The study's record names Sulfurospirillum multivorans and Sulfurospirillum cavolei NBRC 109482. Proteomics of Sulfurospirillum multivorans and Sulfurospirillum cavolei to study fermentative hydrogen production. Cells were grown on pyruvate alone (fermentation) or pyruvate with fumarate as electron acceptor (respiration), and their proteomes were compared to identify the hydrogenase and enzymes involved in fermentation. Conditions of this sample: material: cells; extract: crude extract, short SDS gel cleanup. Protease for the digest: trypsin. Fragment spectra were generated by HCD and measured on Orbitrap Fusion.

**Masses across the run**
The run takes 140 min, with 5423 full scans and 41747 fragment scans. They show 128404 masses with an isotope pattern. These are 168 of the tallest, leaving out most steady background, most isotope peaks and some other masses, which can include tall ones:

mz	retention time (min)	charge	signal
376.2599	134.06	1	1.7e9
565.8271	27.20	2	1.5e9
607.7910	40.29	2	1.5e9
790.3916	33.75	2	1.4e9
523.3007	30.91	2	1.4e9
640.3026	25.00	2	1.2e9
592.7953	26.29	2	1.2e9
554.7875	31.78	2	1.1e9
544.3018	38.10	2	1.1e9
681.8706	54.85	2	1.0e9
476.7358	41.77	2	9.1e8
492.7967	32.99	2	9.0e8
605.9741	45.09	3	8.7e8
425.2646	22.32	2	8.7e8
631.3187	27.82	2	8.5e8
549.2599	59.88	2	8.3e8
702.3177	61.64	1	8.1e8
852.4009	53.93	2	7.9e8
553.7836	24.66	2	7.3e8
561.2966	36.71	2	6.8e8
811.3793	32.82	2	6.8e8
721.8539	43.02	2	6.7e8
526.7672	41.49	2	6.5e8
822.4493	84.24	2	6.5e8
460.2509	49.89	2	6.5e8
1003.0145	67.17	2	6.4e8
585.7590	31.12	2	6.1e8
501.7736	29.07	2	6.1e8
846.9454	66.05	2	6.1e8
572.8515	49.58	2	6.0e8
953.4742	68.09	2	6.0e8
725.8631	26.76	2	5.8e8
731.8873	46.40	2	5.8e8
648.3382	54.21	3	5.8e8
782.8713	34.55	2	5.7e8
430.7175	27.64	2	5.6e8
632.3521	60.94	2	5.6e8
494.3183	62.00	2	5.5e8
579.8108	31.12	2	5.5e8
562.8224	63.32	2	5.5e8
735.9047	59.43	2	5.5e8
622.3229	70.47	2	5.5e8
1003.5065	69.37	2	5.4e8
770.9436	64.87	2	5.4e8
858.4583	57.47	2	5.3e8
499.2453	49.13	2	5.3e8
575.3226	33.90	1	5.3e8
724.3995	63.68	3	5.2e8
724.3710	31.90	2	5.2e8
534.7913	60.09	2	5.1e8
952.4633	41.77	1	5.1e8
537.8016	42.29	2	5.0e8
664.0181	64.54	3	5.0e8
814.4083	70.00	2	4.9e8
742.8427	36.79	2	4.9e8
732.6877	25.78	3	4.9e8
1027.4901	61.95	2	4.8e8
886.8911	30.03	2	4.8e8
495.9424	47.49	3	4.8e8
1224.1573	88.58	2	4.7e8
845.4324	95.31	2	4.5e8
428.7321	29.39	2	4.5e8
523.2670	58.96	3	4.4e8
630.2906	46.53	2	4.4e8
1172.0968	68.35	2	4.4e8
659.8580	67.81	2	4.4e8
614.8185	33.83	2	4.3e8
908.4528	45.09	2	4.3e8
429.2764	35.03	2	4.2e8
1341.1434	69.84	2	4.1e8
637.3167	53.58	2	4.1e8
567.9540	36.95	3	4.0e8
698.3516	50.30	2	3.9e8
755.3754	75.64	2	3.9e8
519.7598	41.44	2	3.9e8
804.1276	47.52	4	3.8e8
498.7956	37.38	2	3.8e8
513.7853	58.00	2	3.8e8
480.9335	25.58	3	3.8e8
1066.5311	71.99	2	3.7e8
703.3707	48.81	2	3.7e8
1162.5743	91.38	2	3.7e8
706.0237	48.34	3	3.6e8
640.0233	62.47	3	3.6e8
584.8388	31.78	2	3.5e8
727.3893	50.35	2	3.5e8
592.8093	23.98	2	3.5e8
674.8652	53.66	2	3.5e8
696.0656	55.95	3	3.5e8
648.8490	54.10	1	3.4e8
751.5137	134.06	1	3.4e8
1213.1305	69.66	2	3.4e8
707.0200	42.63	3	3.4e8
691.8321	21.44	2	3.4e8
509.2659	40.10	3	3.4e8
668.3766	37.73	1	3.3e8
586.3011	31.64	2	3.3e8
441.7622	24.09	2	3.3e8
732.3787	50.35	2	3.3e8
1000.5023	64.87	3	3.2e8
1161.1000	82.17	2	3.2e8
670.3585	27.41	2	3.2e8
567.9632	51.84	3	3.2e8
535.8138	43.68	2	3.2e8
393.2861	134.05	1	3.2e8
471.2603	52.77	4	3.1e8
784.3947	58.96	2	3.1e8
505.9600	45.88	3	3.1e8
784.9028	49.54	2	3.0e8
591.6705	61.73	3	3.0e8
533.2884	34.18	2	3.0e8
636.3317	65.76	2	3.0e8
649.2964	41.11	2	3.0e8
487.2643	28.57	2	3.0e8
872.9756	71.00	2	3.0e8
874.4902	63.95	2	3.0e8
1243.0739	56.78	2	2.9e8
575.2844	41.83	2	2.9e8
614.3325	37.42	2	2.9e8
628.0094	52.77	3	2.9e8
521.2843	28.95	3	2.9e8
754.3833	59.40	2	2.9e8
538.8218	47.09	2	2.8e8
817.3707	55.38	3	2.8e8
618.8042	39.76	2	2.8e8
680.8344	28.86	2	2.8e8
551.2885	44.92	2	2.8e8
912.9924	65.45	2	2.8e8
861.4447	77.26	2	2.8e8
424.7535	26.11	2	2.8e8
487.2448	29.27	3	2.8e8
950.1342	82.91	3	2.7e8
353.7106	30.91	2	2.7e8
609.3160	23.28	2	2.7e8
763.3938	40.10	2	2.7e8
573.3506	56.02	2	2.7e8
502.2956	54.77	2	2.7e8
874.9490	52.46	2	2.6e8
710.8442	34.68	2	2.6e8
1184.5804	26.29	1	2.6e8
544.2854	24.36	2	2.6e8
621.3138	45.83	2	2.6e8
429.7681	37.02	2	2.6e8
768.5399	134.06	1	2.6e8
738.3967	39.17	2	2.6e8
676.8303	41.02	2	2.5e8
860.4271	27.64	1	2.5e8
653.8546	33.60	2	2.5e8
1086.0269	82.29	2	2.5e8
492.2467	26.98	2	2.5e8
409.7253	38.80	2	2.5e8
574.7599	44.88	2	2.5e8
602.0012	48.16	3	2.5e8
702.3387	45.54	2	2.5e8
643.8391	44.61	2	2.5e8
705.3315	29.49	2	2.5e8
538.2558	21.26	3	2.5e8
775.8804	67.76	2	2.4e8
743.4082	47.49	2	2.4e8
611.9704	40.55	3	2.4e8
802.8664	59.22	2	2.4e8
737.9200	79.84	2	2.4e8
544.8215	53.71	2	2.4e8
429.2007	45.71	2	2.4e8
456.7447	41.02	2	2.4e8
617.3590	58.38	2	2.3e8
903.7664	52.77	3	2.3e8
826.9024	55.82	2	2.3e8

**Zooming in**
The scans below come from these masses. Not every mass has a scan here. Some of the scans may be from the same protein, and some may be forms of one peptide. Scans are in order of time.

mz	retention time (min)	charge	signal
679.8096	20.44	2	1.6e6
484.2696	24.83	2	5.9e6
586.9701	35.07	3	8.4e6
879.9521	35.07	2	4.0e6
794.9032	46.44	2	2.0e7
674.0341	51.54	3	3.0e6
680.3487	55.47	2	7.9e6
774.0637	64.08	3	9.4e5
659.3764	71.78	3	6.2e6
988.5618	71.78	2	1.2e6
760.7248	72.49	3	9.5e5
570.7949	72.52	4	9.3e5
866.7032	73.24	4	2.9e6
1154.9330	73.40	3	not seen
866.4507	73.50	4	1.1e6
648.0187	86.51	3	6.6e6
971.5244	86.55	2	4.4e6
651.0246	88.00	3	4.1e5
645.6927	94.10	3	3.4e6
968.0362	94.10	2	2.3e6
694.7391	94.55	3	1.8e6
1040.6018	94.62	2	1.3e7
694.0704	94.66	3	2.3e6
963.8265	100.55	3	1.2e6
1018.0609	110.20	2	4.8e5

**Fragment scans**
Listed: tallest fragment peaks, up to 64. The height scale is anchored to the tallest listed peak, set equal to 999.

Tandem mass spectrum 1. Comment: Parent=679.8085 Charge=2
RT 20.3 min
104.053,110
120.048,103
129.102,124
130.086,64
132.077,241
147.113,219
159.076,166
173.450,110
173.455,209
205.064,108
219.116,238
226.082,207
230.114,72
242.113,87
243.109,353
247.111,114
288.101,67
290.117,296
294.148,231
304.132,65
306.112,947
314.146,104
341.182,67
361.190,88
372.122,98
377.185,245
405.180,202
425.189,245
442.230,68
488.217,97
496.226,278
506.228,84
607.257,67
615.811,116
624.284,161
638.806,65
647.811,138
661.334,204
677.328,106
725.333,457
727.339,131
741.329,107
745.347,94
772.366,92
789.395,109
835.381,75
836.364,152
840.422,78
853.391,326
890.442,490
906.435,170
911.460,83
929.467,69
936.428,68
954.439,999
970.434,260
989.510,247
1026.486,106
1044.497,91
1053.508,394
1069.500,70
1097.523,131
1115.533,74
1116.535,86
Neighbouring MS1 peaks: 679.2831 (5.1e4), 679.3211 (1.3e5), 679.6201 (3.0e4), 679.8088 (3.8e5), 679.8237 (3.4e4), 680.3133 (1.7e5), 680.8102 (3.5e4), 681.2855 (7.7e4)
Interpretation: TGM(ox)VTQTQAMM(ox)K [high, 95%]
Peak annotations: 104.053: imm(M), 129.102: y1-18, 130.086: y1-17, 147.113: y1, 159.076: b2, 205.064: int GM(ox), 219.116: int M(ox)V-28, 230.114: int TQ, 242.113: b3-64, 247.111: int M(ox)V, 288.101: b3-18, 294.148: y2, 304.132: int GM(ox)V, 306.112: b3, 341.182: b4-64, 361.190: y3-64, 377.185: a4, 405.180: b4, 425.189: y3, 442.230: b5-64, 488.217: b5-18, 496.226: y4, 506.228: b5, 607.257: y5-17, 624.284: y5, 647.811: precursor-64^2+, 661.334: y6-64, 725.333: y6, 789.395: y7-64, 835.381: y7-18, 836.364: y7-17, 853.391: y7, 890.442: y8-64, 936.428: y8-18, 954.439: y8, 989.510: y9-64, 1053.508: y9

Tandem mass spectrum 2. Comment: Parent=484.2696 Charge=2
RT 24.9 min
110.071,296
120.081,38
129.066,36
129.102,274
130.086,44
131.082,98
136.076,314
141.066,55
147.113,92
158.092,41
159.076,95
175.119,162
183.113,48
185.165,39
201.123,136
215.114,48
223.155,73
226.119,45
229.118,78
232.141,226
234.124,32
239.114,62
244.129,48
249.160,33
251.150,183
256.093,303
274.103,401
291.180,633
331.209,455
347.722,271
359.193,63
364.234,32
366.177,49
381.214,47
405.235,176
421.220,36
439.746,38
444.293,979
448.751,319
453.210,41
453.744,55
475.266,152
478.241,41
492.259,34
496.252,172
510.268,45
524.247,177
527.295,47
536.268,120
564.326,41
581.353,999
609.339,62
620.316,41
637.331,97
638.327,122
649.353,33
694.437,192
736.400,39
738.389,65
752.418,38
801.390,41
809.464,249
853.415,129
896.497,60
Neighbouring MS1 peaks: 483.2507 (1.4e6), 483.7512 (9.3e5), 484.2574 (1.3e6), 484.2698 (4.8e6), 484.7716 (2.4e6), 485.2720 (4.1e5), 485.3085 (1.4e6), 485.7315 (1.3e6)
Interpretation: ASDLHLVGR [very high, 99%]
Peak annotations: 110.071: imm(H), 131.082: a2, 141.066: b2-18, 158.092: y1-17, 159.076: b2, 175.119: y1, 201.123: int DL-28, 215.114: y2-17, 223.155: int LH-28, 229.118: int DL, 232.141: y2, 251.150: int LH, 256.093: b3-18, 274.103: b3, 291.180: y5^2+, 331.209: y3, 347.722: y6^2+, 364.234: int LHL, 366.177: int DLH, 405.235: y7^2+, 439.746: y8-18^2+, 444.293: y4, 448.751: y8^2+, 453.210: int SDLH, 475.266: precursor-18^2+, 496.252: a5, 524.247: b5, 564.326: y5-17, 581.353: y5, 609.339: a6, 637.331: b6, 694.437: y6, 736.400: b7, 809.464: y7, 896.497: y8

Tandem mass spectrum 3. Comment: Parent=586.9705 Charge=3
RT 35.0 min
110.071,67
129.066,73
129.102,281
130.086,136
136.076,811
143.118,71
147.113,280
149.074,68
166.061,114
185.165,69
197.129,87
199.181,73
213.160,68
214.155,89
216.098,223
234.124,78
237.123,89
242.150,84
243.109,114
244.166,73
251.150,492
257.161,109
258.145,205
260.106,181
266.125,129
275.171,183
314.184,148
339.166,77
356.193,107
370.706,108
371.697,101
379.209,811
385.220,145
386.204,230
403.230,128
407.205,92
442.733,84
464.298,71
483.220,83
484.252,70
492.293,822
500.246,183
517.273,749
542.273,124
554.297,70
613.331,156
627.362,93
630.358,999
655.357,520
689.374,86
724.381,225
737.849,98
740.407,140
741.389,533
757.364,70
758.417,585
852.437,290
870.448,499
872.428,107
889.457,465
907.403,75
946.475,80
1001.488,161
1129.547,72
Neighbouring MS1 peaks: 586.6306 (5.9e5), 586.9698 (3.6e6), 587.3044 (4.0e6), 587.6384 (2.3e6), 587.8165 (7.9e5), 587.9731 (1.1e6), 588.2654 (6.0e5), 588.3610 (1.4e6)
Interpretation: IHQIYSQMQLNQQK [very high, 99%]
Peak annotations: 110.071: imm(H), 129.102: y1-18, 130.086: y1-17, 136.076: imm(Y), 147.113: y1, 214.155: int QI-28, 216.098: int SQ, 242.150: int QI, 243.109: int NQ, 251.150: b2, 257.161: y2-18, 258.145: y2-17, 260.106: int QM, 266.125: int HQ, 275.171: y2, 356.193: int QLN, 371.697: b6^2+, 379.209: b3, 385.220: y3-18, 386.204: y3-17, 403.230: y3, 464.298: a4, 484.252: int QLNQ, 492.293: b4, 500.246: y4-17, 517.273: y4, 542.273: int HQIY, 613.331: y5-17, 627.362: a5, 630.358: y5, 655.357: b5, 724.381: b6-18, 741.389: y6-17, 758.417: y6, 852.437: b7-18, 870.448: b7, 872.428: y7-17, 889.457: y7, 1001.488: b8, 1129.547: b9

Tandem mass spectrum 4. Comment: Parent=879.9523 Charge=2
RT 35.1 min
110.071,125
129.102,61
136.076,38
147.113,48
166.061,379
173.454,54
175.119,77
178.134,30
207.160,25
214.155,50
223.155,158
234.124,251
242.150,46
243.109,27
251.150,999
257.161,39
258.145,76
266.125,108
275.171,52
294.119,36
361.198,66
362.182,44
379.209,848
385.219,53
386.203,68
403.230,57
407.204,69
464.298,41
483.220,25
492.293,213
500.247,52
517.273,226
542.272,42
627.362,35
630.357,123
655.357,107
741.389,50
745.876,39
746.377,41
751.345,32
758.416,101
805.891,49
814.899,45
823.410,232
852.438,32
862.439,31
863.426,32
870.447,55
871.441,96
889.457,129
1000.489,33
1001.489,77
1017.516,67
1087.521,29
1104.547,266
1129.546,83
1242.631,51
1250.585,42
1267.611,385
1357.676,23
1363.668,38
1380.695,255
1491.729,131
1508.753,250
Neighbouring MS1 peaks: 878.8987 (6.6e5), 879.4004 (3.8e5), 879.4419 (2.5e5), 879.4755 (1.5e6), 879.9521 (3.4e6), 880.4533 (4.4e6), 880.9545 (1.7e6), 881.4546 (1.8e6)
Same neutral mass as scan 3, in a different charge state and at about the same time. Shared peaks include scan 3's b9, y1, y2, y3, y4, y5, y6 and y7.
Interpretation: IHQIYSQMQLNQQK [very high, 99%]
Peak annotations: 110.071: imm(H), 129.102: y1-18, 136.076: imm(Y), 147.113: y1, 214.155: int QI-28, 223.155: a2, 242.150: int QI, 243.109: int NQ, 251.150: b2, 257.161: y2-18, 258.145: y2-17, 266.125: int HQ, 275.171: y2, 361.198: b3-18, 362.182: b3-17, 379.209: b3, 385.219: y3-18, 386.203: y3-17, 403.230: y3, 464.298: a4, 492.293: b4, 500.247: y4-17, 517.273: y4, 542.272: int HQIY, 627.362: a5, 630.357: y5, 655.357: b5, 741.389: y6-17, 745.876: y12-18^2+, 746.377: y12-18^2+ isotope, 758.416: y6, 814.899: y13-17^2+, 823.410: y13^2+, 852.438: b7-18, 870.447: b7, 871.441: precursor-17^2+, 889.457: y7, 1000.489: y8-17, 1001.489: b8, 1017.516: y8, 1087.521: y9-17, 1104.547: y9, 1129.546: b9, 1242.631: b10, 1250.585: y10-17, 1267.611: y10, 1363.668: y11-17, 1380.695: y11, 1491.729: y12-17, 1508.753: y12

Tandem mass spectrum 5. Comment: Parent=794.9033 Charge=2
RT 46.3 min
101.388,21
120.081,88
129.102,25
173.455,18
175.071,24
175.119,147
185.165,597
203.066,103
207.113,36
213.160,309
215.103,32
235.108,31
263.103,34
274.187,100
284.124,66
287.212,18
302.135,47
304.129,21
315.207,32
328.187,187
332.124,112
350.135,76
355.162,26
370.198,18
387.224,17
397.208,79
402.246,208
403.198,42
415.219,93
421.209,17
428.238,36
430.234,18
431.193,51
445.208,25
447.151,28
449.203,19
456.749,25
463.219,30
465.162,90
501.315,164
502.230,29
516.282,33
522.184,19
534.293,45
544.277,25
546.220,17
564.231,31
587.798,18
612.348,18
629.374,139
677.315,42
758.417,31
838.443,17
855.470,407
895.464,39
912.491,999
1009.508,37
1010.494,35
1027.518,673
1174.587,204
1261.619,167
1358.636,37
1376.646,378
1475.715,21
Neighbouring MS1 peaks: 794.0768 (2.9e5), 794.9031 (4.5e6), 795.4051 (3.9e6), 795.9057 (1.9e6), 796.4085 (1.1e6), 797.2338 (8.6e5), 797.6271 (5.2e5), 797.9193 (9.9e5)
Interpretation: IVDSFDGPEQVQVR [very high, 99%]
Peak annotations: 120.081: imm(F), 175.071: int DS-28, 175.119: y1, 185.165: a2, 203.066: int DS, 207.113: int SF-28, 213.160: b2, 215.103: int VD, 235.108: int SF, 263.103: int FD, 274.187: y2, 284.124: int GPE, 302.135: int VDS, 328.187: b3, 332.124: int DSF-18, 350.135: int DSF, 355.162: int PEQ, 387.224: a4, 397.208: b4-18, 402.246: y3, 415.219: b4, 428.238: y7^2+, 449.203: int VDSF, 456.749: y8^2+, 465.162: int DSFD, 501.315: y4, 544.277: b5-18, 587.798: y10^2+, 612.348: y5-17, 629.374: y5, 677.315: b6, 758.417: y6, 838.443: y7-17, 855.470: y7, 895.464: y8-17, 912.491: y8, 1009.508: y9-18, 1010.494: y9-17, 1027.518: y9, 1174.587: y10, 1261.619: y11, 1358.636: y12-18, 1376.646: y12, 1475.715: y13

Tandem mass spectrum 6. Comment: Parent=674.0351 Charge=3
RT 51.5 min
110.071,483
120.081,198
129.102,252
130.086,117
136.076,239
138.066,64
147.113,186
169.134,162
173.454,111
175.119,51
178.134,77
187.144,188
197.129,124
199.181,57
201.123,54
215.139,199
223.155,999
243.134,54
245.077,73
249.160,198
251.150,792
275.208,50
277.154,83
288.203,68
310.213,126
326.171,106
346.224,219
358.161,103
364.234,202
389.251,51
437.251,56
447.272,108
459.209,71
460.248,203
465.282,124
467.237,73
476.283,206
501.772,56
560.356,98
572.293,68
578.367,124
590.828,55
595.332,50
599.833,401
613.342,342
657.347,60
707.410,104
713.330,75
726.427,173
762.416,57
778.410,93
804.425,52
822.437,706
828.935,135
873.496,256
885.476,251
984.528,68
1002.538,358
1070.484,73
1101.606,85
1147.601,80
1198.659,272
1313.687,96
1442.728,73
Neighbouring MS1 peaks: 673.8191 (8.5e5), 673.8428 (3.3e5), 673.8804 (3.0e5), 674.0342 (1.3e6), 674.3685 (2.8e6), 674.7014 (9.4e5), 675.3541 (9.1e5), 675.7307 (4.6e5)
Interpretation: HIITIEDPVEFIHSNKK [very high, 99%]
Peak annotations: 110.071: imm(H), 120.081: imm(F), 129.102: y1-18, 130.086: y1-17, 147.113: y1, 169.134: int PV-28, 187.144: int IT-28, 197.129: int PV, 215.139: int IT, 223.155: a2, 243.134: int IE, 245.077: int ED, 251.150: b2, 275.208: y2, 326.171: int PVE, 346.224: b3-18, 358.161: int IED, 364.234: b3, 389.251: y3, 437.251: y7^2+, 447.272: b4-18, 459.209: int TIED, 460.248: b8^2+, 465.282: b4, 467.237: int HSNK, 476.283: y4, 501.772: y8^2+, 560.356: b5-18, 578.367: b5, 590.828: y10-18^2+, 595.332: y5-18, 599.833: y10^2+, 613.342: y5, 657.347: y11^2+, 707.410: b6, 726.427: y6, 778.410: y13^2+, 804.425: b7-18, 822.437: b7, 828.935: y14^2+, 873.496: y7, 885.476: y15^2+, 984.528: y8-18, 1002.538: y8, 1101.606: y9, 1147.601: b10, 1198.659: y10, 1313.687: y11, 1442.728: y12

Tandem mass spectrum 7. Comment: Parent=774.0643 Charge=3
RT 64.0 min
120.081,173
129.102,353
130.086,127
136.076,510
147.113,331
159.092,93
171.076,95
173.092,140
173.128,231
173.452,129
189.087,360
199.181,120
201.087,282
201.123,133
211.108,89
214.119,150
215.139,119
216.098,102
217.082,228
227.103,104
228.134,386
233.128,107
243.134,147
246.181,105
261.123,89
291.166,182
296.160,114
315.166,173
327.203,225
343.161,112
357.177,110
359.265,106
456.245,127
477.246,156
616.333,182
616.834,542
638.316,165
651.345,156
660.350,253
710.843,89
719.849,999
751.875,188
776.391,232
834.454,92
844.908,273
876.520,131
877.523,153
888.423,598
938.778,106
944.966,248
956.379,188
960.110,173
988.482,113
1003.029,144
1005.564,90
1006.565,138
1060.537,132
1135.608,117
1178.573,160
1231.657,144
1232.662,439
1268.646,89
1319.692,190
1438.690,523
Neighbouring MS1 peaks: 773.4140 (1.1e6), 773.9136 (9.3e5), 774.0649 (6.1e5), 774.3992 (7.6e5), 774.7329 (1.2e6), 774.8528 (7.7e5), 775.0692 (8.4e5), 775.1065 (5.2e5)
Interpretation: EALENVLIPYTEDENKAMLK [high, 90%]
Peak annotations: 129.102: y1-18, 130.086: y1-17, 136.076: imm(Y), 147.113: y1, 173.092: a2, 201.087: b2, 296.160: b3-18, 327.203: int NVL, 343.161: int ENV, 357.177: int LEN, 456.245: int LENV, 638.316: b6-18, 710.843: y12-18^2+, 719.849: y12^2+, 776.391: y13^2+, 1178.573: y10, 1438.690: y12

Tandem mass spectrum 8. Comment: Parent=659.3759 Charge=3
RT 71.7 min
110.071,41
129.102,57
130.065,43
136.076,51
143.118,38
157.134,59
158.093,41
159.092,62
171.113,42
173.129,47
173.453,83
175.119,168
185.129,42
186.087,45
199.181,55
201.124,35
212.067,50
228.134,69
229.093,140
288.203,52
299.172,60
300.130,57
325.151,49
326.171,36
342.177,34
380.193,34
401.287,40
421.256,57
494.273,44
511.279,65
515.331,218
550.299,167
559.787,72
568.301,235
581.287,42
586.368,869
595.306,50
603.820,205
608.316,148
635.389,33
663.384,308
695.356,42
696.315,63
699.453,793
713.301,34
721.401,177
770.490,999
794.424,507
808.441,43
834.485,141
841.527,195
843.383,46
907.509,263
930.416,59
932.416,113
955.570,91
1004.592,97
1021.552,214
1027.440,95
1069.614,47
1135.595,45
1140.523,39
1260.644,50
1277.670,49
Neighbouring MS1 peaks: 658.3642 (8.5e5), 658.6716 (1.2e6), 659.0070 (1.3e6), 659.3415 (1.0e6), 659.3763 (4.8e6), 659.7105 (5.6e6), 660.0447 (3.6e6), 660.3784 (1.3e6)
Interpretation: VAIHEIMINNAAIANLIR [very high, 99%]
Peak annotations: 110.071: imm(H), 143.118: a2, 157.134: int AI-28, 158.093: y1-17, 171.113: b2, 175.119: y1, 185.129: int AI, 186.087: int NA, 228.134: int IN, 229.093: int NN, 288.203: y2, 299.172: int IAN, 300.130: int NNA, 342.177: int INN, 380.193: int IHE, 401.287: y3, 421.256: b4, 511.279: b9^2+, 515.331: y4, 550.299: b5, 559.787: b10-17^2+, 568.301: b10^2+, 586.368: y5, 595.306: b11-17^2+, 603.820: b11^2+, 635.389: a6, 663.384: b6, 699.453: y6, 770.490: y7, 794.424: b7, 841.527: y8, 907.509: b8, 955.570: y9, 1021.552: b9, 1069.614: y10, 1135.595: b10, 1260.644: b12-17, 1277.670: b12
Probable co-eluting peptide: FAHENNWAGIIINGYVR [z=3] - 494.273: y4, 608.316: y5, 713.301: b6, 721.401: y6, 834.485: y7, 1004.592: y9, 1027.440: b9, 1140.523: b10

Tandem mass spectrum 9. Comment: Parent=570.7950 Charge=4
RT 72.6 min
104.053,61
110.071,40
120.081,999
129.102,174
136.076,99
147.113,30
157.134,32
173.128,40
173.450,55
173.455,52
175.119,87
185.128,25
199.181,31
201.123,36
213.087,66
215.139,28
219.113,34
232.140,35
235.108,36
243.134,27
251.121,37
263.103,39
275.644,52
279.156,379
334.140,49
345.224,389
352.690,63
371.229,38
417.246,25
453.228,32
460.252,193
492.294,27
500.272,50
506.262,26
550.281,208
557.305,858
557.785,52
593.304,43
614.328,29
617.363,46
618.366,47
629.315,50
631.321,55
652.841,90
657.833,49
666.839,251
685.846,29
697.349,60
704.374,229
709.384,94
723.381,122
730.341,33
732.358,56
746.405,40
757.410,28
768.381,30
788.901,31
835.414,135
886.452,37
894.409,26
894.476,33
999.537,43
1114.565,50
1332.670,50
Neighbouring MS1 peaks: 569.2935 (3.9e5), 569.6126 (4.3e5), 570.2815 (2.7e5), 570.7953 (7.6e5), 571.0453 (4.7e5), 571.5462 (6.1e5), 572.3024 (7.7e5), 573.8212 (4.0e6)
Interpretation: KLEEEKELDFAIMFPDIGR [very high, 99%]
Peak annotations: 104.053: imm(M), 120.081: imm(F), 157.134: int AI-28, 175.119: y1, 185.128: int AI, 213.087: int PD, 215.139: int LE-28, 219.113: int FA, 232.140: y2, 235.108: int DF-28, 243.134: int LE, 263.103: int DF, 279.156: y5^2+, 334.140: int DFA, 345.224: y3, 352.690: y6^2+, 371.229: b3, 460.252: y4, 500.272: b4, 557.305: y5, 557.785: b9^2+, 629.315: b5, 631.321: b10^2+, 657.833: b11-18^2+, 666.839: b11^2+, 704.374: y6, 723.381: b12^2+, 757.410: b6, 788.901: b13^2+, 835.414: y7, 886.452: b7, 999.537: b8, 1114.565: b9, 1332.670: b11

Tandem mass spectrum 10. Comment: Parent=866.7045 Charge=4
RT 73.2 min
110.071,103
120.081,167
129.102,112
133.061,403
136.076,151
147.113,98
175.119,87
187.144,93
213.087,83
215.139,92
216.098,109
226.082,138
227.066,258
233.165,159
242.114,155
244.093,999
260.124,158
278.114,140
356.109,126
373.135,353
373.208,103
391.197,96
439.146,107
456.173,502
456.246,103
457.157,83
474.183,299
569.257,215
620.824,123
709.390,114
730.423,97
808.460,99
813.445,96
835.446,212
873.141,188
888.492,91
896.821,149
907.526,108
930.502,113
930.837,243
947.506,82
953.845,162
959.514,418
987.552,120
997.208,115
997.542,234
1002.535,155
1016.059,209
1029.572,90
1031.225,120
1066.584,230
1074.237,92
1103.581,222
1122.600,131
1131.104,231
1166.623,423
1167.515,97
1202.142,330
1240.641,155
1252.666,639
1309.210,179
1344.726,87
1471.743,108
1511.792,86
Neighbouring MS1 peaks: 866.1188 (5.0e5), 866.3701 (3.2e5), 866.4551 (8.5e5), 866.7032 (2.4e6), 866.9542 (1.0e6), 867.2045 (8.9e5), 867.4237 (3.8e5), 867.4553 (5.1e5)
Interpretation: DQETISTAITAAETGHLVLGTLHTNSAVQTINR with an M+1 precursor [very high, 99%]
Peak annotations: 110.071: imm(H), 175.119: y1, 187.144: int TI-28, 215.139: int TI, 216.098: a2, 226.082: b2-18, 227.066: b2-17, 242.114: int STA-18, 244.093: b2, 260.124: int STA, 356.109: b3-17, 373.135: b3, 373.208: int ISTA, 456.173: b4-18, 457.157: b4-17, 474.183: b4, 569.257: b5-18, 620.824: y11^2+, 730.423: y6, 835.446: y24^3+, 873.141: y25^3+, 888.492: y8, 896.821: y26^3+, 930.502: y27^3+, 930.837: y27^3+ isotope, 959.514: y28^3+, 987.552: y18^2+, 997.208: y29^3+, 997.542: y29^3+ isotope, 1002.535: y9, 1016.059: y19^2+, 1066.584: y20^2+, 1103.581: y10, 1122.600: y21-17^2+, 1131.104: y21^2+, 1166.623: y22^2+, 1202.142: y23^2+, 1240.641: y11, 1252.666: y24^2+, 1309.210: y25^2+, 1344.726: y26^2+, 1471.743: b29-18^2+, 1511.792: y14

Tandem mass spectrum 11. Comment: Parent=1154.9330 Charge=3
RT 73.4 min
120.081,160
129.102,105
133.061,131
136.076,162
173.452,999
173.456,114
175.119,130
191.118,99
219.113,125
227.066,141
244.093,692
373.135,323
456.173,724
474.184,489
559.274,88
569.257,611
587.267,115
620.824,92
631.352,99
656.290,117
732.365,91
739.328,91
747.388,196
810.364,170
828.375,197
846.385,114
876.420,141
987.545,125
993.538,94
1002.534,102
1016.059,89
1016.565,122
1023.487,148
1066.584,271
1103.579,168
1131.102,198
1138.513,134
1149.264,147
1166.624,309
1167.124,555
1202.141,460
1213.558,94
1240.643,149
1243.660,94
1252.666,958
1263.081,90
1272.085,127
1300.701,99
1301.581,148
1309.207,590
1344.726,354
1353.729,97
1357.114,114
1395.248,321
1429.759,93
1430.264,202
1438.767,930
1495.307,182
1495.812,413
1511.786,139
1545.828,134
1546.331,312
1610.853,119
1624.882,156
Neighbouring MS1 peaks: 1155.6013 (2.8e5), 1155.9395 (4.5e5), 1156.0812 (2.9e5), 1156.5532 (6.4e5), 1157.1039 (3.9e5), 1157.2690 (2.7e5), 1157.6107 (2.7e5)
Interpretation: DQETISTAITAAETGHLVLGTLHTNSAVQTINR [very high, 99%]
Peak annotations: 175.119: y1, 227.066: b2-17, 244.093: b2, 373.135: b3, 456.173: b4-18, 474.184: b4, 559.274: a5, 569.257: b5-18, 587.267: b5, 620.824: y11^2+, 631.352: y5, 656.290: b6-18, 747.388: y14-18^2+, 828.375: b8-18, 846.385: b8, 987.545: y18^2+, 1002.534: y9, 1016.059: y19^2+, 1016.565: y19^2+ isotope, 1066.584: y20^2+, 1103.579: y10, 1131.102: y21^2+, 1149.264: precursor-17^3+, 1166.624: y22^2+, 1167.124: y22^2+ isotope, 1202.141: y23^2+, 1240.643: y11, 1243.660: y24-18^2+, 1252.666: y24^2+, 1300.701: y25-17^2+, 1309.207: y25^2+, 1344.726: y26^2+, 1353.729: y12, 1395.248: y27^2+, 1429.759: y28-18^2+, 1430.264: y28-17^2+, 1438.767: y28^2+, 1495.307: y29^2+, 1495.812: y29^2+ isotope, 1511.786: y14, 1545.828: y30^2+, 1546.331: y30^2+ isotope, 1624.882: y15

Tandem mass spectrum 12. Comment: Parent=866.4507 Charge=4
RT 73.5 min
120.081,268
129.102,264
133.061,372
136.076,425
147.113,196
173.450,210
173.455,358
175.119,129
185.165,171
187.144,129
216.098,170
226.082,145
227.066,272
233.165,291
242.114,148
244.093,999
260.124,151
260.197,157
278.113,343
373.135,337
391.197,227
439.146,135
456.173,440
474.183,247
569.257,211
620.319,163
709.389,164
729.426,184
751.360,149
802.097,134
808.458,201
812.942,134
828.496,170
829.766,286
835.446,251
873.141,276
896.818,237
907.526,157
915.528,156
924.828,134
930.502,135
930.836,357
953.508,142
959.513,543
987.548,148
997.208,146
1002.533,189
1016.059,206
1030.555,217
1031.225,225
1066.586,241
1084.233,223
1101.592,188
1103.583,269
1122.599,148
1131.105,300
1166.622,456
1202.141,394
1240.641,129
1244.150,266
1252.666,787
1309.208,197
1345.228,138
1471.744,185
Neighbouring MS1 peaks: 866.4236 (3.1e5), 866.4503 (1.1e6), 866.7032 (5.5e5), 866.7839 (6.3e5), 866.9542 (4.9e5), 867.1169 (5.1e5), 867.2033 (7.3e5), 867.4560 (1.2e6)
The same neutral mass as scan 11, at another charge and at about the same time. The peaks in common include scan 11's y18^2+, y19^2+, y20^2+, y21^2+, y22^2+, y23^2+, y24^2+ and y25^2+.
Interpretation: DQETISTAITAAETGHLVLGTLHTNSAVQTINR [very high, 99%]
Peak annotations: 175.119: y1, 216.098: a2, 226.082: b2-18, 227.066: b2-17, 242.114: int STA-18, 244.093: b2, 260.124: int STA, 373.135: b3, 456.173: b4-18, 474.183: b4, 569.257: b5-18, 812.942: y15^2+, 835.446: y24^3+, 873.141: y25^3+, 896.818: y26^3+, 930.502: y27^3+, 930.836: y27^3+ isotope, 959.513: y28^3+, 987.548: y18^2+, 997.208: y29^3+, 1002.533: y9, 1016.059: y19^2+, 1066.586: y20^2+, 1103.583: y10, 1122.599: y21-17^2+, 1131.105: y21^2+, 1166.622: y22^2+, 1202.141: y23^2+, 1240.641: y11, 1244.150: y24-17^2+, 1252.666: y24^2+, 1309.208: y25^2+, 1471.744: b29-18^2+

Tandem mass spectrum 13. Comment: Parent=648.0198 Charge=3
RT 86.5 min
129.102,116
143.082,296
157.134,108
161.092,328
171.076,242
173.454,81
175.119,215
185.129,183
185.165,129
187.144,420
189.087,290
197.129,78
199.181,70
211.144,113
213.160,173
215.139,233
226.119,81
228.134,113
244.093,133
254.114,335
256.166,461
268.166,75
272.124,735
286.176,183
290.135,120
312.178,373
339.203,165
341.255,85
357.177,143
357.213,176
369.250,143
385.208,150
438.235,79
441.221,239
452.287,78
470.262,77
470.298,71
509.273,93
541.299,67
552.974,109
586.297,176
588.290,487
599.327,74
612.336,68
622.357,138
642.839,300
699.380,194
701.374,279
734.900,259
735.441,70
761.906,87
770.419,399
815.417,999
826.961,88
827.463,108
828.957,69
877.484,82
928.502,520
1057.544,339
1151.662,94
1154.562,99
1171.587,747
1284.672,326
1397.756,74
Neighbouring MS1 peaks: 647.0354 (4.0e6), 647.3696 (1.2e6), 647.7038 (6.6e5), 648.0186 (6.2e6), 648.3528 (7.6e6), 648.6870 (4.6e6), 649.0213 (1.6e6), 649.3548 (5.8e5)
Interpretation: STTLAALLNEINLFEHR [very high, 99%]
Peak annotations: 143.082: int AA, 157.134: int LA-28, 161.092: a2, 171.076: b2-18, 175.119: y1, 185.129: int LA, 187.144: int TL-28, 189.087: b2, 197.129: int TL-18, 215.139: int TL, 228.134: int LN, 244.093: int NE, 256.166: int LAA, 268.166: int TLA-18, 272.124: b3-18, 286.176: int TLA, 290.135: b3, 312.178: y2, 357.177: int LNE, 357.213: int TLAA, 369.250: int LAAL, 385.208: b4-18, 441.221: y3, 470.262: int LLNE, 586.297: y9^2+, 588.290: y4, 642.839: y10^2+, 699.380: y11^2+, 701.374: y5, 734.900: y12^2+, 761.906: y13-17^2+, 770.419: y13^2+, 815.417: y6, 826.961: y14^2+, 827.463: y14^2+ isotope, 877.484: y15^2+, 928.502: y7, 1057.544: y8, 1154.562: y9-17, 1171.587: y9, 1284.672: y10, 1397.756: y11

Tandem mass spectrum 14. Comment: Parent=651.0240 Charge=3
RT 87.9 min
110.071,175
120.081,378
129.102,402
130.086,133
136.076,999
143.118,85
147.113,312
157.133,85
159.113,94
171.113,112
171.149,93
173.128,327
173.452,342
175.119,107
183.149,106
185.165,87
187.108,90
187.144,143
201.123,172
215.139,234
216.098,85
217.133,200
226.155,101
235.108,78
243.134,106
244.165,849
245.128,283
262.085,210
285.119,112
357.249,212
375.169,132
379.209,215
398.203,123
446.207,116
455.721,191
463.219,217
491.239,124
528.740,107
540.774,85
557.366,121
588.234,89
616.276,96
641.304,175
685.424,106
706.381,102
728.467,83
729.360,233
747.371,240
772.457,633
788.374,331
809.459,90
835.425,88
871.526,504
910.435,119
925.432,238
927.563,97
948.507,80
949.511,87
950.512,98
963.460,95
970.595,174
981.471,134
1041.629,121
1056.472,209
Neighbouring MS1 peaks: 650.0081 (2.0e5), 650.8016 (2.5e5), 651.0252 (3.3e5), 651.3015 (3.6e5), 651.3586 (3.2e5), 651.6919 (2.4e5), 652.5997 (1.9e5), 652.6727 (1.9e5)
Interpretation: NM(ox)LATSLYAVVSQSLLPK [very high, 99%]
Peak annotations: 129.102: y1-18, 130.086: y1-17, 136.076: imm(Y), 143.118: int AV-28, 147.113: y1, 159.113: int VS-28, 171.113: int AV, 173.128: int SL-28, 187.108: int VS, 201.123: int SL, 216.098: int SQ, 226.155: y2-18, 235.108: int YA, 244.165: y2, 262.085: b2, 357.249: y3, 375.169: b3, 446.207: b4, 557.366: y5, 616.276: b6-18, 685.424: y6, 729.360: b7-18, 747.371: b7, 772.457: y7, 871.526: y8, 910.435: b8, 963.460: b9-18, 970.595: y9, 981.471: b9, 1041.629: y10

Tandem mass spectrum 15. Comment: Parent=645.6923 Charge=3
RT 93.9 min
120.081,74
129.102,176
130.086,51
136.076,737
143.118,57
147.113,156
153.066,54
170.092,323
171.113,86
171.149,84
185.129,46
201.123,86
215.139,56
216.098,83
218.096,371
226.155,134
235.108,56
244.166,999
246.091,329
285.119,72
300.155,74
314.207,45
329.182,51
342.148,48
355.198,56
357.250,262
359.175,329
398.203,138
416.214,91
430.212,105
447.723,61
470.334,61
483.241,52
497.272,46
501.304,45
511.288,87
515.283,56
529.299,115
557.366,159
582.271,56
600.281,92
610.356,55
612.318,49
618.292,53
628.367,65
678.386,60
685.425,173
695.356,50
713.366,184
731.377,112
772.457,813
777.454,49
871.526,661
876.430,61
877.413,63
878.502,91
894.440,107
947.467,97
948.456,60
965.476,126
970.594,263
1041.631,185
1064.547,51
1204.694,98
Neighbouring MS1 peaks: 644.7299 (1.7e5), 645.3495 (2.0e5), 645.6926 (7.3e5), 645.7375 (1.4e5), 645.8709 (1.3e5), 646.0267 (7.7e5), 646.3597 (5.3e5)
Compared with scan 14, the neutral mass is about 16.00 Da lighter. The peaks in common include scan 14's y2, y3, y5, y6, y7, y8, y9 and y10. Moved by the same mass: scan 14's b2 to 246.091, b3 to 359.175, b4 to 430.212, b7 to 731.377, b8 to 894.440.
Interpretation: NMLATSLYAVVSQSLLPK [very high, 99%]
Peak annotations: 129.102: y1-18, 130.086: y1-17, 136.076: imm(Y), 143.118: int AV-28, 147.113: y1, 171.113: int AV, 185.129: int LA, 201.123: int SL, 216.098: int SQ, 218.096: a2, 226.155: y2-18, 235.108: int YA, 244.166: y2, 246.091: b2, 314.207: int SLL, 329.182: int QSL, 342.148: b3-17, 357.250: y3, 359.175: b3, 416.214: int SQSL, 430.212: b4, 470.334: y4, 557.366: y5, 600.281: b6-18, 618.292: b6, 685.425: y6, 713.366: b7-18, 731.377: b7, 772.457: y7, 871.526: y8, 876.430: b8-18, 877.413: b8-17, 894.440: b8, 947.467: b9-18, 948.456: b9-17, 965.476: b9, 970.594: y9, 1041.631: y10, 1064.547: b10, 1204.694: y11

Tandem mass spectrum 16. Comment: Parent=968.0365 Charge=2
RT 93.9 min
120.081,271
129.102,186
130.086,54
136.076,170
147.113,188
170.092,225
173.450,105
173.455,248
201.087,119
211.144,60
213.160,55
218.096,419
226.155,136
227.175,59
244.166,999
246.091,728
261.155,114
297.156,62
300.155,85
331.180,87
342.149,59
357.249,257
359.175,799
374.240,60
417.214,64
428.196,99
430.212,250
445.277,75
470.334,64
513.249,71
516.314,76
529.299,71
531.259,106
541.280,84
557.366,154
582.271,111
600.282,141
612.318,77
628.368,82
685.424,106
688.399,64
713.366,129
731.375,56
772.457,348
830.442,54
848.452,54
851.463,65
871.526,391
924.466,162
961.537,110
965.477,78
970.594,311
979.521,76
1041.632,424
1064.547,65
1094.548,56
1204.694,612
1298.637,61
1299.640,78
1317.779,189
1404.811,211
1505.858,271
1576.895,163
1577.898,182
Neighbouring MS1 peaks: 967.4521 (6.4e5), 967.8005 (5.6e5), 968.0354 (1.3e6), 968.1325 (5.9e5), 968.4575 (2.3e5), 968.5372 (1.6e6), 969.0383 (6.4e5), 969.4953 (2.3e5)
Same neutral mass as scan 15, in a different charge state and at about the same time. Recurring here: scan 15's y4, y5, y6, y7, y8, y9, y10 and y11.
Interpretation: NMLATSLYAVVSQSLLPK [very high, 99%]
Peak annotations: 129.102: y1-18, 130.086: y1-17, 136.076: imm(Y), 147.113: y1, 211.144: int LP, 218.096: a2, 226.155: y2-18, 227.175: int LL, 244.166: y2, 246.091: b2, 331.180: a3, 342.149: b3-17, 357.249: y3, 359.175: b3, 417.214: int MLAT, 430.212: b4, 470.334: y4, 513.249: b5-18, 531.259: b5, 557.366: y5, 600.282: b6-18, 685.424: y6, 713.366: b7-18, 731.375: b7, 772.457: y7, 871.526: y8, 965.477: b9, 970.594: y9, 1041.632: y10, 1064.547: b10, 1204.694: y11, 1317.779: y12, 1404.811: y13, 1505.858: y14, 1576.895: y15, 1577.898: y15 isotope
Probable co-eluting peptide: EAVFYGTGTTAGSNVFGFDGAYTAAAINK [z=3] - 201.087: b2, 261.155: y2, 300.155: b3, 374.240: y3, 445.277: y4, 516.314: y5, 688.399: y7, 851.463: y8, 979.521: y10, 1094.548: y11, 1298.637: y13

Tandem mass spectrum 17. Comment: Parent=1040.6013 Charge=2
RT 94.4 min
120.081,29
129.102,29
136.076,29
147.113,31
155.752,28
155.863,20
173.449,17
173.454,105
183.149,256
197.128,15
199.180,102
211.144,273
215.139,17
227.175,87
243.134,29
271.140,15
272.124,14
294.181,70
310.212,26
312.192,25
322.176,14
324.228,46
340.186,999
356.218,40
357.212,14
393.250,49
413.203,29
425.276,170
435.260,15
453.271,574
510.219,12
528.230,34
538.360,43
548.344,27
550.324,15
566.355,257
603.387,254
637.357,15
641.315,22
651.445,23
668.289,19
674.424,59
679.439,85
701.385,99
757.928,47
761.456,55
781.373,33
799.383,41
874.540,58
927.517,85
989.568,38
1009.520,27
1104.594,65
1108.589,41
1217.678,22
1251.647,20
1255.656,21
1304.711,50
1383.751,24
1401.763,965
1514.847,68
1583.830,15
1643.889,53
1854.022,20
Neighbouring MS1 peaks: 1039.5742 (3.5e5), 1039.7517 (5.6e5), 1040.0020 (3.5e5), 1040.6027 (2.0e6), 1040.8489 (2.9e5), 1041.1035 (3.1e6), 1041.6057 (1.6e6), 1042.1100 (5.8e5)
Interpretation: IIPIEIPSLDDLSAPIVFK [very high, 99%]
Peak annotations: 120.081: imm(F), 129.102: y1-18, 147.113: y1, 183.149: int IP-28, 199.180: a2, 211.144: int IP, 215.139: int IE-28, 227.175: b2, 243.134: int IE, 294.181: y2, 310.212: int PIV, 322.176: int PIE-18, 324.228: b3, 340.186: int PIE, 356.218: int IEI, 393.250: y3, 413.203: int PSLD, 453.271: int IPIE, 528.230: int PSLDD, 538.360: a5, 548.344: b5-18, 550.324: int PIEIP, 566.355: b5, 603.387: y5, 637.357: int PIEIPS, 641.315: int PSLDDL, 651.445: a6, 674.424: y6, 679.439: b6, 701.385: y13^2+, 757.928: y14^2+, 761.456: y7, 874.540: y8, 927.517: y17^2+, 989.568: y9, 1104.594: y10, 1217.678: y11, 1304.711: y12, 1383.751: y13-18, 1401.763: y13, 1514.847: y14, 1643.889: y15, 1854.022: y17

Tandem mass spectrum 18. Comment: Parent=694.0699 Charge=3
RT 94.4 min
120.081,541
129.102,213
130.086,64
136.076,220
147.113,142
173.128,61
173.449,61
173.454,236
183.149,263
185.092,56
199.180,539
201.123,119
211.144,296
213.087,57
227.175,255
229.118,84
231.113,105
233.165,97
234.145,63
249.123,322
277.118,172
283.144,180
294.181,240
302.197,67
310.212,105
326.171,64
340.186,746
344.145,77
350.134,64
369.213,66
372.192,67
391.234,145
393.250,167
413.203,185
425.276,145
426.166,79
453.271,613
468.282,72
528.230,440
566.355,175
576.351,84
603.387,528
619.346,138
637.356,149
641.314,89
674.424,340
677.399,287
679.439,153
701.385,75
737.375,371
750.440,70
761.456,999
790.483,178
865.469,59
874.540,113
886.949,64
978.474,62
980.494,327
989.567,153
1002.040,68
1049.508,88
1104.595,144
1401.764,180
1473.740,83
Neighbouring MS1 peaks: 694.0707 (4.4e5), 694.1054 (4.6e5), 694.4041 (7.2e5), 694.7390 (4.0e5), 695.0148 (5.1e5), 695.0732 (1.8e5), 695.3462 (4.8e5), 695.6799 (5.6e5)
The same neutral mass as scan 17, in a different charge state and at about the same time. Shared peaks include scan 17's y5, y6, y7, y8, y9, y10, y13 and y13^2+.
Interpretation: IIPIEIPSLDDLSAPIVFK [very high, 99%]
Peak annotations: 120.081: imm(F), 129.102: y1-18, 130.086: y1-17, 147.113: y1, 199.180: a2, 227.175: b2, 294.181: y2, 302.197: y5^2+, 310.212: int PIV, 340.186: int PIE, 344.145: int LDD, 369.213: int LSAP, 393.250: y3, 413.203: int PSLD, 453.271: int IPIE, 528.230: int PSLDD, 566.355: b5, 603.387: y5, 637.356: int PIEIPS, 641.314: int PSLDDL, 674.424: y6, 679.439: b6, 701.385: y13^2+, 761.456: y7, 874.540: y8, 989.567: y9, 1104.595: y10, 1401.764: y13
Probable co-eluting peptide: FYDALPDIVAHYMAEISK [z=3] - 234.145: y2, 426.166: b3, 978.474: y8, 1049.508: y9, 1473.740: y13

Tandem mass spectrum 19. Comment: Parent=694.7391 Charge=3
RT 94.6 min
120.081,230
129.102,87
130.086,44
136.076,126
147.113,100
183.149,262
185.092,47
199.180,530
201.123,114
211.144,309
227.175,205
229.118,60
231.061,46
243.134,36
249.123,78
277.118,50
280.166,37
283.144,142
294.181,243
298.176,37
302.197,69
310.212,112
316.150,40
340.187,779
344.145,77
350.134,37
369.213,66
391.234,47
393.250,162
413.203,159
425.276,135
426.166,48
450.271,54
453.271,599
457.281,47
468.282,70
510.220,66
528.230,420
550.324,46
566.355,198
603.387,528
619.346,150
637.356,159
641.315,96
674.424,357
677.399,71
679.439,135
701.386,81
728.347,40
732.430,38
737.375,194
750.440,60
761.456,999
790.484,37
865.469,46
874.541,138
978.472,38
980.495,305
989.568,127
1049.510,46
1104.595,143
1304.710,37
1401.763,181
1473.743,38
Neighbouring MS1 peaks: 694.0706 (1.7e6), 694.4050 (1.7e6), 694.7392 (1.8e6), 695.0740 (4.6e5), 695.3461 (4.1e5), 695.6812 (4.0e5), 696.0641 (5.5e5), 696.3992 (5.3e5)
Interpretation: IIPIEIPSLDDLSAPIVFK with an M+2 precursor [very high, 98%]
Peak annotations: 120.081: imm(F), 129.102: y1-18, 130.086: y1-17, 147.113: y1, 183.149: int IP-28, 185.092: int PS, 199.180: a2, 201.123: int SL, 211.144: int IP, 227.175: b2, 229.118: int LD, 231.061: int DD, 243.134: int IE, 280.166: int IPS-18, 294.181: y2, 298.176: int IPS, 302.197: y5^2+, 310.212: int PIV, 316.150: int SLD, 340.187: int PIE, 344.145: int LDD, 369.213: int LSAP, 393.250: y3, 413.203: int PSLD, 453.271: int IPIE, 457.281: int PIVF, 528.230: int PSLDD, 550.324: int PIEIP, 566.355: b5, 603.387: y5, 637.356: int PIEIPS, 641.315: int PSLDDL, 674.424: y6, 679.439: b6, 701.386: y13^2+, 761.456: y7, 874.541: y8, 989.568: y9, 1104.595: y10, 1304.710: y12, 1401.763: y13

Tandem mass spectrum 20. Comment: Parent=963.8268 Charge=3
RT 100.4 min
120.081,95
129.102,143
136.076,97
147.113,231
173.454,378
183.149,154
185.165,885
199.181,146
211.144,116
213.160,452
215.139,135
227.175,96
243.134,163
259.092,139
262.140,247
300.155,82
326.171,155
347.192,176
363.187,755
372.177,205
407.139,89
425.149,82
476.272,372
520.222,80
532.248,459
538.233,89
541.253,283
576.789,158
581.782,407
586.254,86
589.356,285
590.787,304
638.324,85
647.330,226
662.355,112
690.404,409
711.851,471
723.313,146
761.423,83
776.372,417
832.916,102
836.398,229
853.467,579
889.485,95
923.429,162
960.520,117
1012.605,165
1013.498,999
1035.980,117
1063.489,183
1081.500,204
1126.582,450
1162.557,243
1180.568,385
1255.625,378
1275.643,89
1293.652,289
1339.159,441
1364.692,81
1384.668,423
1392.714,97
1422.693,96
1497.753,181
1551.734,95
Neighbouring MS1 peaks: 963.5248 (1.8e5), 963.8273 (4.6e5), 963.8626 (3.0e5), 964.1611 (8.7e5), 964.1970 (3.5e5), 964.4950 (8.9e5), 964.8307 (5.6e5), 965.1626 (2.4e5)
Interpretation: LVPLDMEHLSGTVIEELC(cam)YTLITDK [very high, 99%]
Peak annotations: 129.102: y1-18, 136.076: imm(Y), 147.113: y1, 183.149: int PL-28, 185.165: a2, 211.144: int PL, 213.160: b2, 215.139: int TL, 243.134: int IE, 259.092: int EE, 262.140: y2, 326.171: int PLD, 363.187: y3, 372.177: int IEE, 407.139: int C(cam)YT-18, 425.149: int C(cam)YT, 476.272: y4, 538.233: int LC(cam)YT, 586.254: int PLDME, 589.356: y5, 638.324: b12-18^2+, 647.330: b12^2+, 690.404: y6, 723.313: int PLDMEH, 853.467: y7, 1013.498: y8, 1126.582: y9, 1255.625: y10, 1275.643: b12-18, 1293.652: b12, 1339.159: y23^2+, 1384.668: y11, 1392.714: b13, 1497.753: y12
Probable co-eluting peptide: LISSDKVVGIIGELTSTNTAQVMAIAEK [z=3] - 227.175: b2, 347.192: y3, 662.355: y6, 761.423: y7, 889.485: y8, 960.520: y9, 1012.605: b10

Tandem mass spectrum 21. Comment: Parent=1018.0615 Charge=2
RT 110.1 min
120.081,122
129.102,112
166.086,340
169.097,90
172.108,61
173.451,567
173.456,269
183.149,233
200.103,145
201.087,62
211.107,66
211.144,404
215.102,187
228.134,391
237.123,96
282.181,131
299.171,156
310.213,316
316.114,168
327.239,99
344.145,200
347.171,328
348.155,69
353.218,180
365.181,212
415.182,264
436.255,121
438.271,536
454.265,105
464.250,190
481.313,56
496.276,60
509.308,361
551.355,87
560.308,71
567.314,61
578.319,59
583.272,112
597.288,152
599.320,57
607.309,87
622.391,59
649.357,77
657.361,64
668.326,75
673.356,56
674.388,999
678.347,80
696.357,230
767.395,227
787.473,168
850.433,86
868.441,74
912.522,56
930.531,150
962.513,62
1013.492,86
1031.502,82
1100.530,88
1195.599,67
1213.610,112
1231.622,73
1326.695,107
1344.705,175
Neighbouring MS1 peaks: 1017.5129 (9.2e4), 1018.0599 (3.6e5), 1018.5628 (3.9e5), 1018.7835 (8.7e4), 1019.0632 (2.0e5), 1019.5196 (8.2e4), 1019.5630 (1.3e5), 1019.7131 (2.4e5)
Interpretation: not identified

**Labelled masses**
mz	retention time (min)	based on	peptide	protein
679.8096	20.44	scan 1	TGM(ox)VTQTQAMM(ox)K	pilT
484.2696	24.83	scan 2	ASDLHLVGR	pilT
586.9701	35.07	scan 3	IHQIYSQMQLNQQK	pilT
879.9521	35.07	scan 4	IHQIYSQMQLNQQK	pilT
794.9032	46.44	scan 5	IVDSFDGPEQVQVR	pilT
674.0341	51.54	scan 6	HIITIEDPVEFIHSNKK	pilT
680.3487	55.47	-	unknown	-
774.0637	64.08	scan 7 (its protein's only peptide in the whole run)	EALENVLIPYTEDENKAMLK	cmoA (rests on one peptide)
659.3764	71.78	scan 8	VAIHEIMINNAAIANLIR	pilT
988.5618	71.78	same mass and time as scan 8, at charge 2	VAIHEIMINNAAIANLIR	pilT
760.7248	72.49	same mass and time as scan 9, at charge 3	KLEEEKELDFAIMFPDIGR	pilT
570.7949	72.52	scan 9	KLEEEKELDFAIMFPDIGR	pilT
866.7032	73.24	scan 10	DQETISTAITAAETGHLVLGTLHTNSAVQTINR with an M+1 precursor	pilT
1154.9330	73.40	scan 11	DQETISTAITAAETGHLVLGTLHTNSAVQTINR	pilT
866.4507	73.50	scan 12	DQETISTAITAAETGHLVLGTLHTNSAVQTINR	pilT
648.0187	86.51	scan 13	STTLAALLNEINLFEHR	pilT
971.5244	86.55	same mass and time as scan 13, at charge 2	STTLAALLNEINLFEHR	pilT
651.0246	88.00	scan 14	NM(ox)LATSLYAVVSQSLLPK	pilT
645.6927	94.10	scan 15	NMLATSLYAVVSQSLLPK	pilT
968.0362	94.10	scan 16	NMLATSLYAVVSQSLLPK	pilT
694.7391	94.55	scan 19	IIPIEIPSLDDLSAPIVFK with an M+2 precursor	pilT
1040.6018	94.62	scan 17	IIPIEIPSLDDLSAPIVFK	pilT
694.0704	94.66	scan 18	IIPIEIPSLDDLSAPIVFK	pilT
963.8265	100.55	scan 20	LVPLDMEHLSGTVIEELC(cam)YTLITDK	pilT
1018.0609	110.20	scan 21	unknown	-

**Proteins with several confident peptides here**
- Scans 1, 2, 3, 4, 5, 6, 8, 9, 10, 11, 12, 13, 14, 15, 16, 17, 18, 19 and 20: 12 peptides of Twitching motility protein PilT (pilT, A0AA86E1R3). These scans cover residues 18-26, 37-61, 65-83, 102-120, 141-174, 211-275, 281-298 and 302-327 of its 355 residues.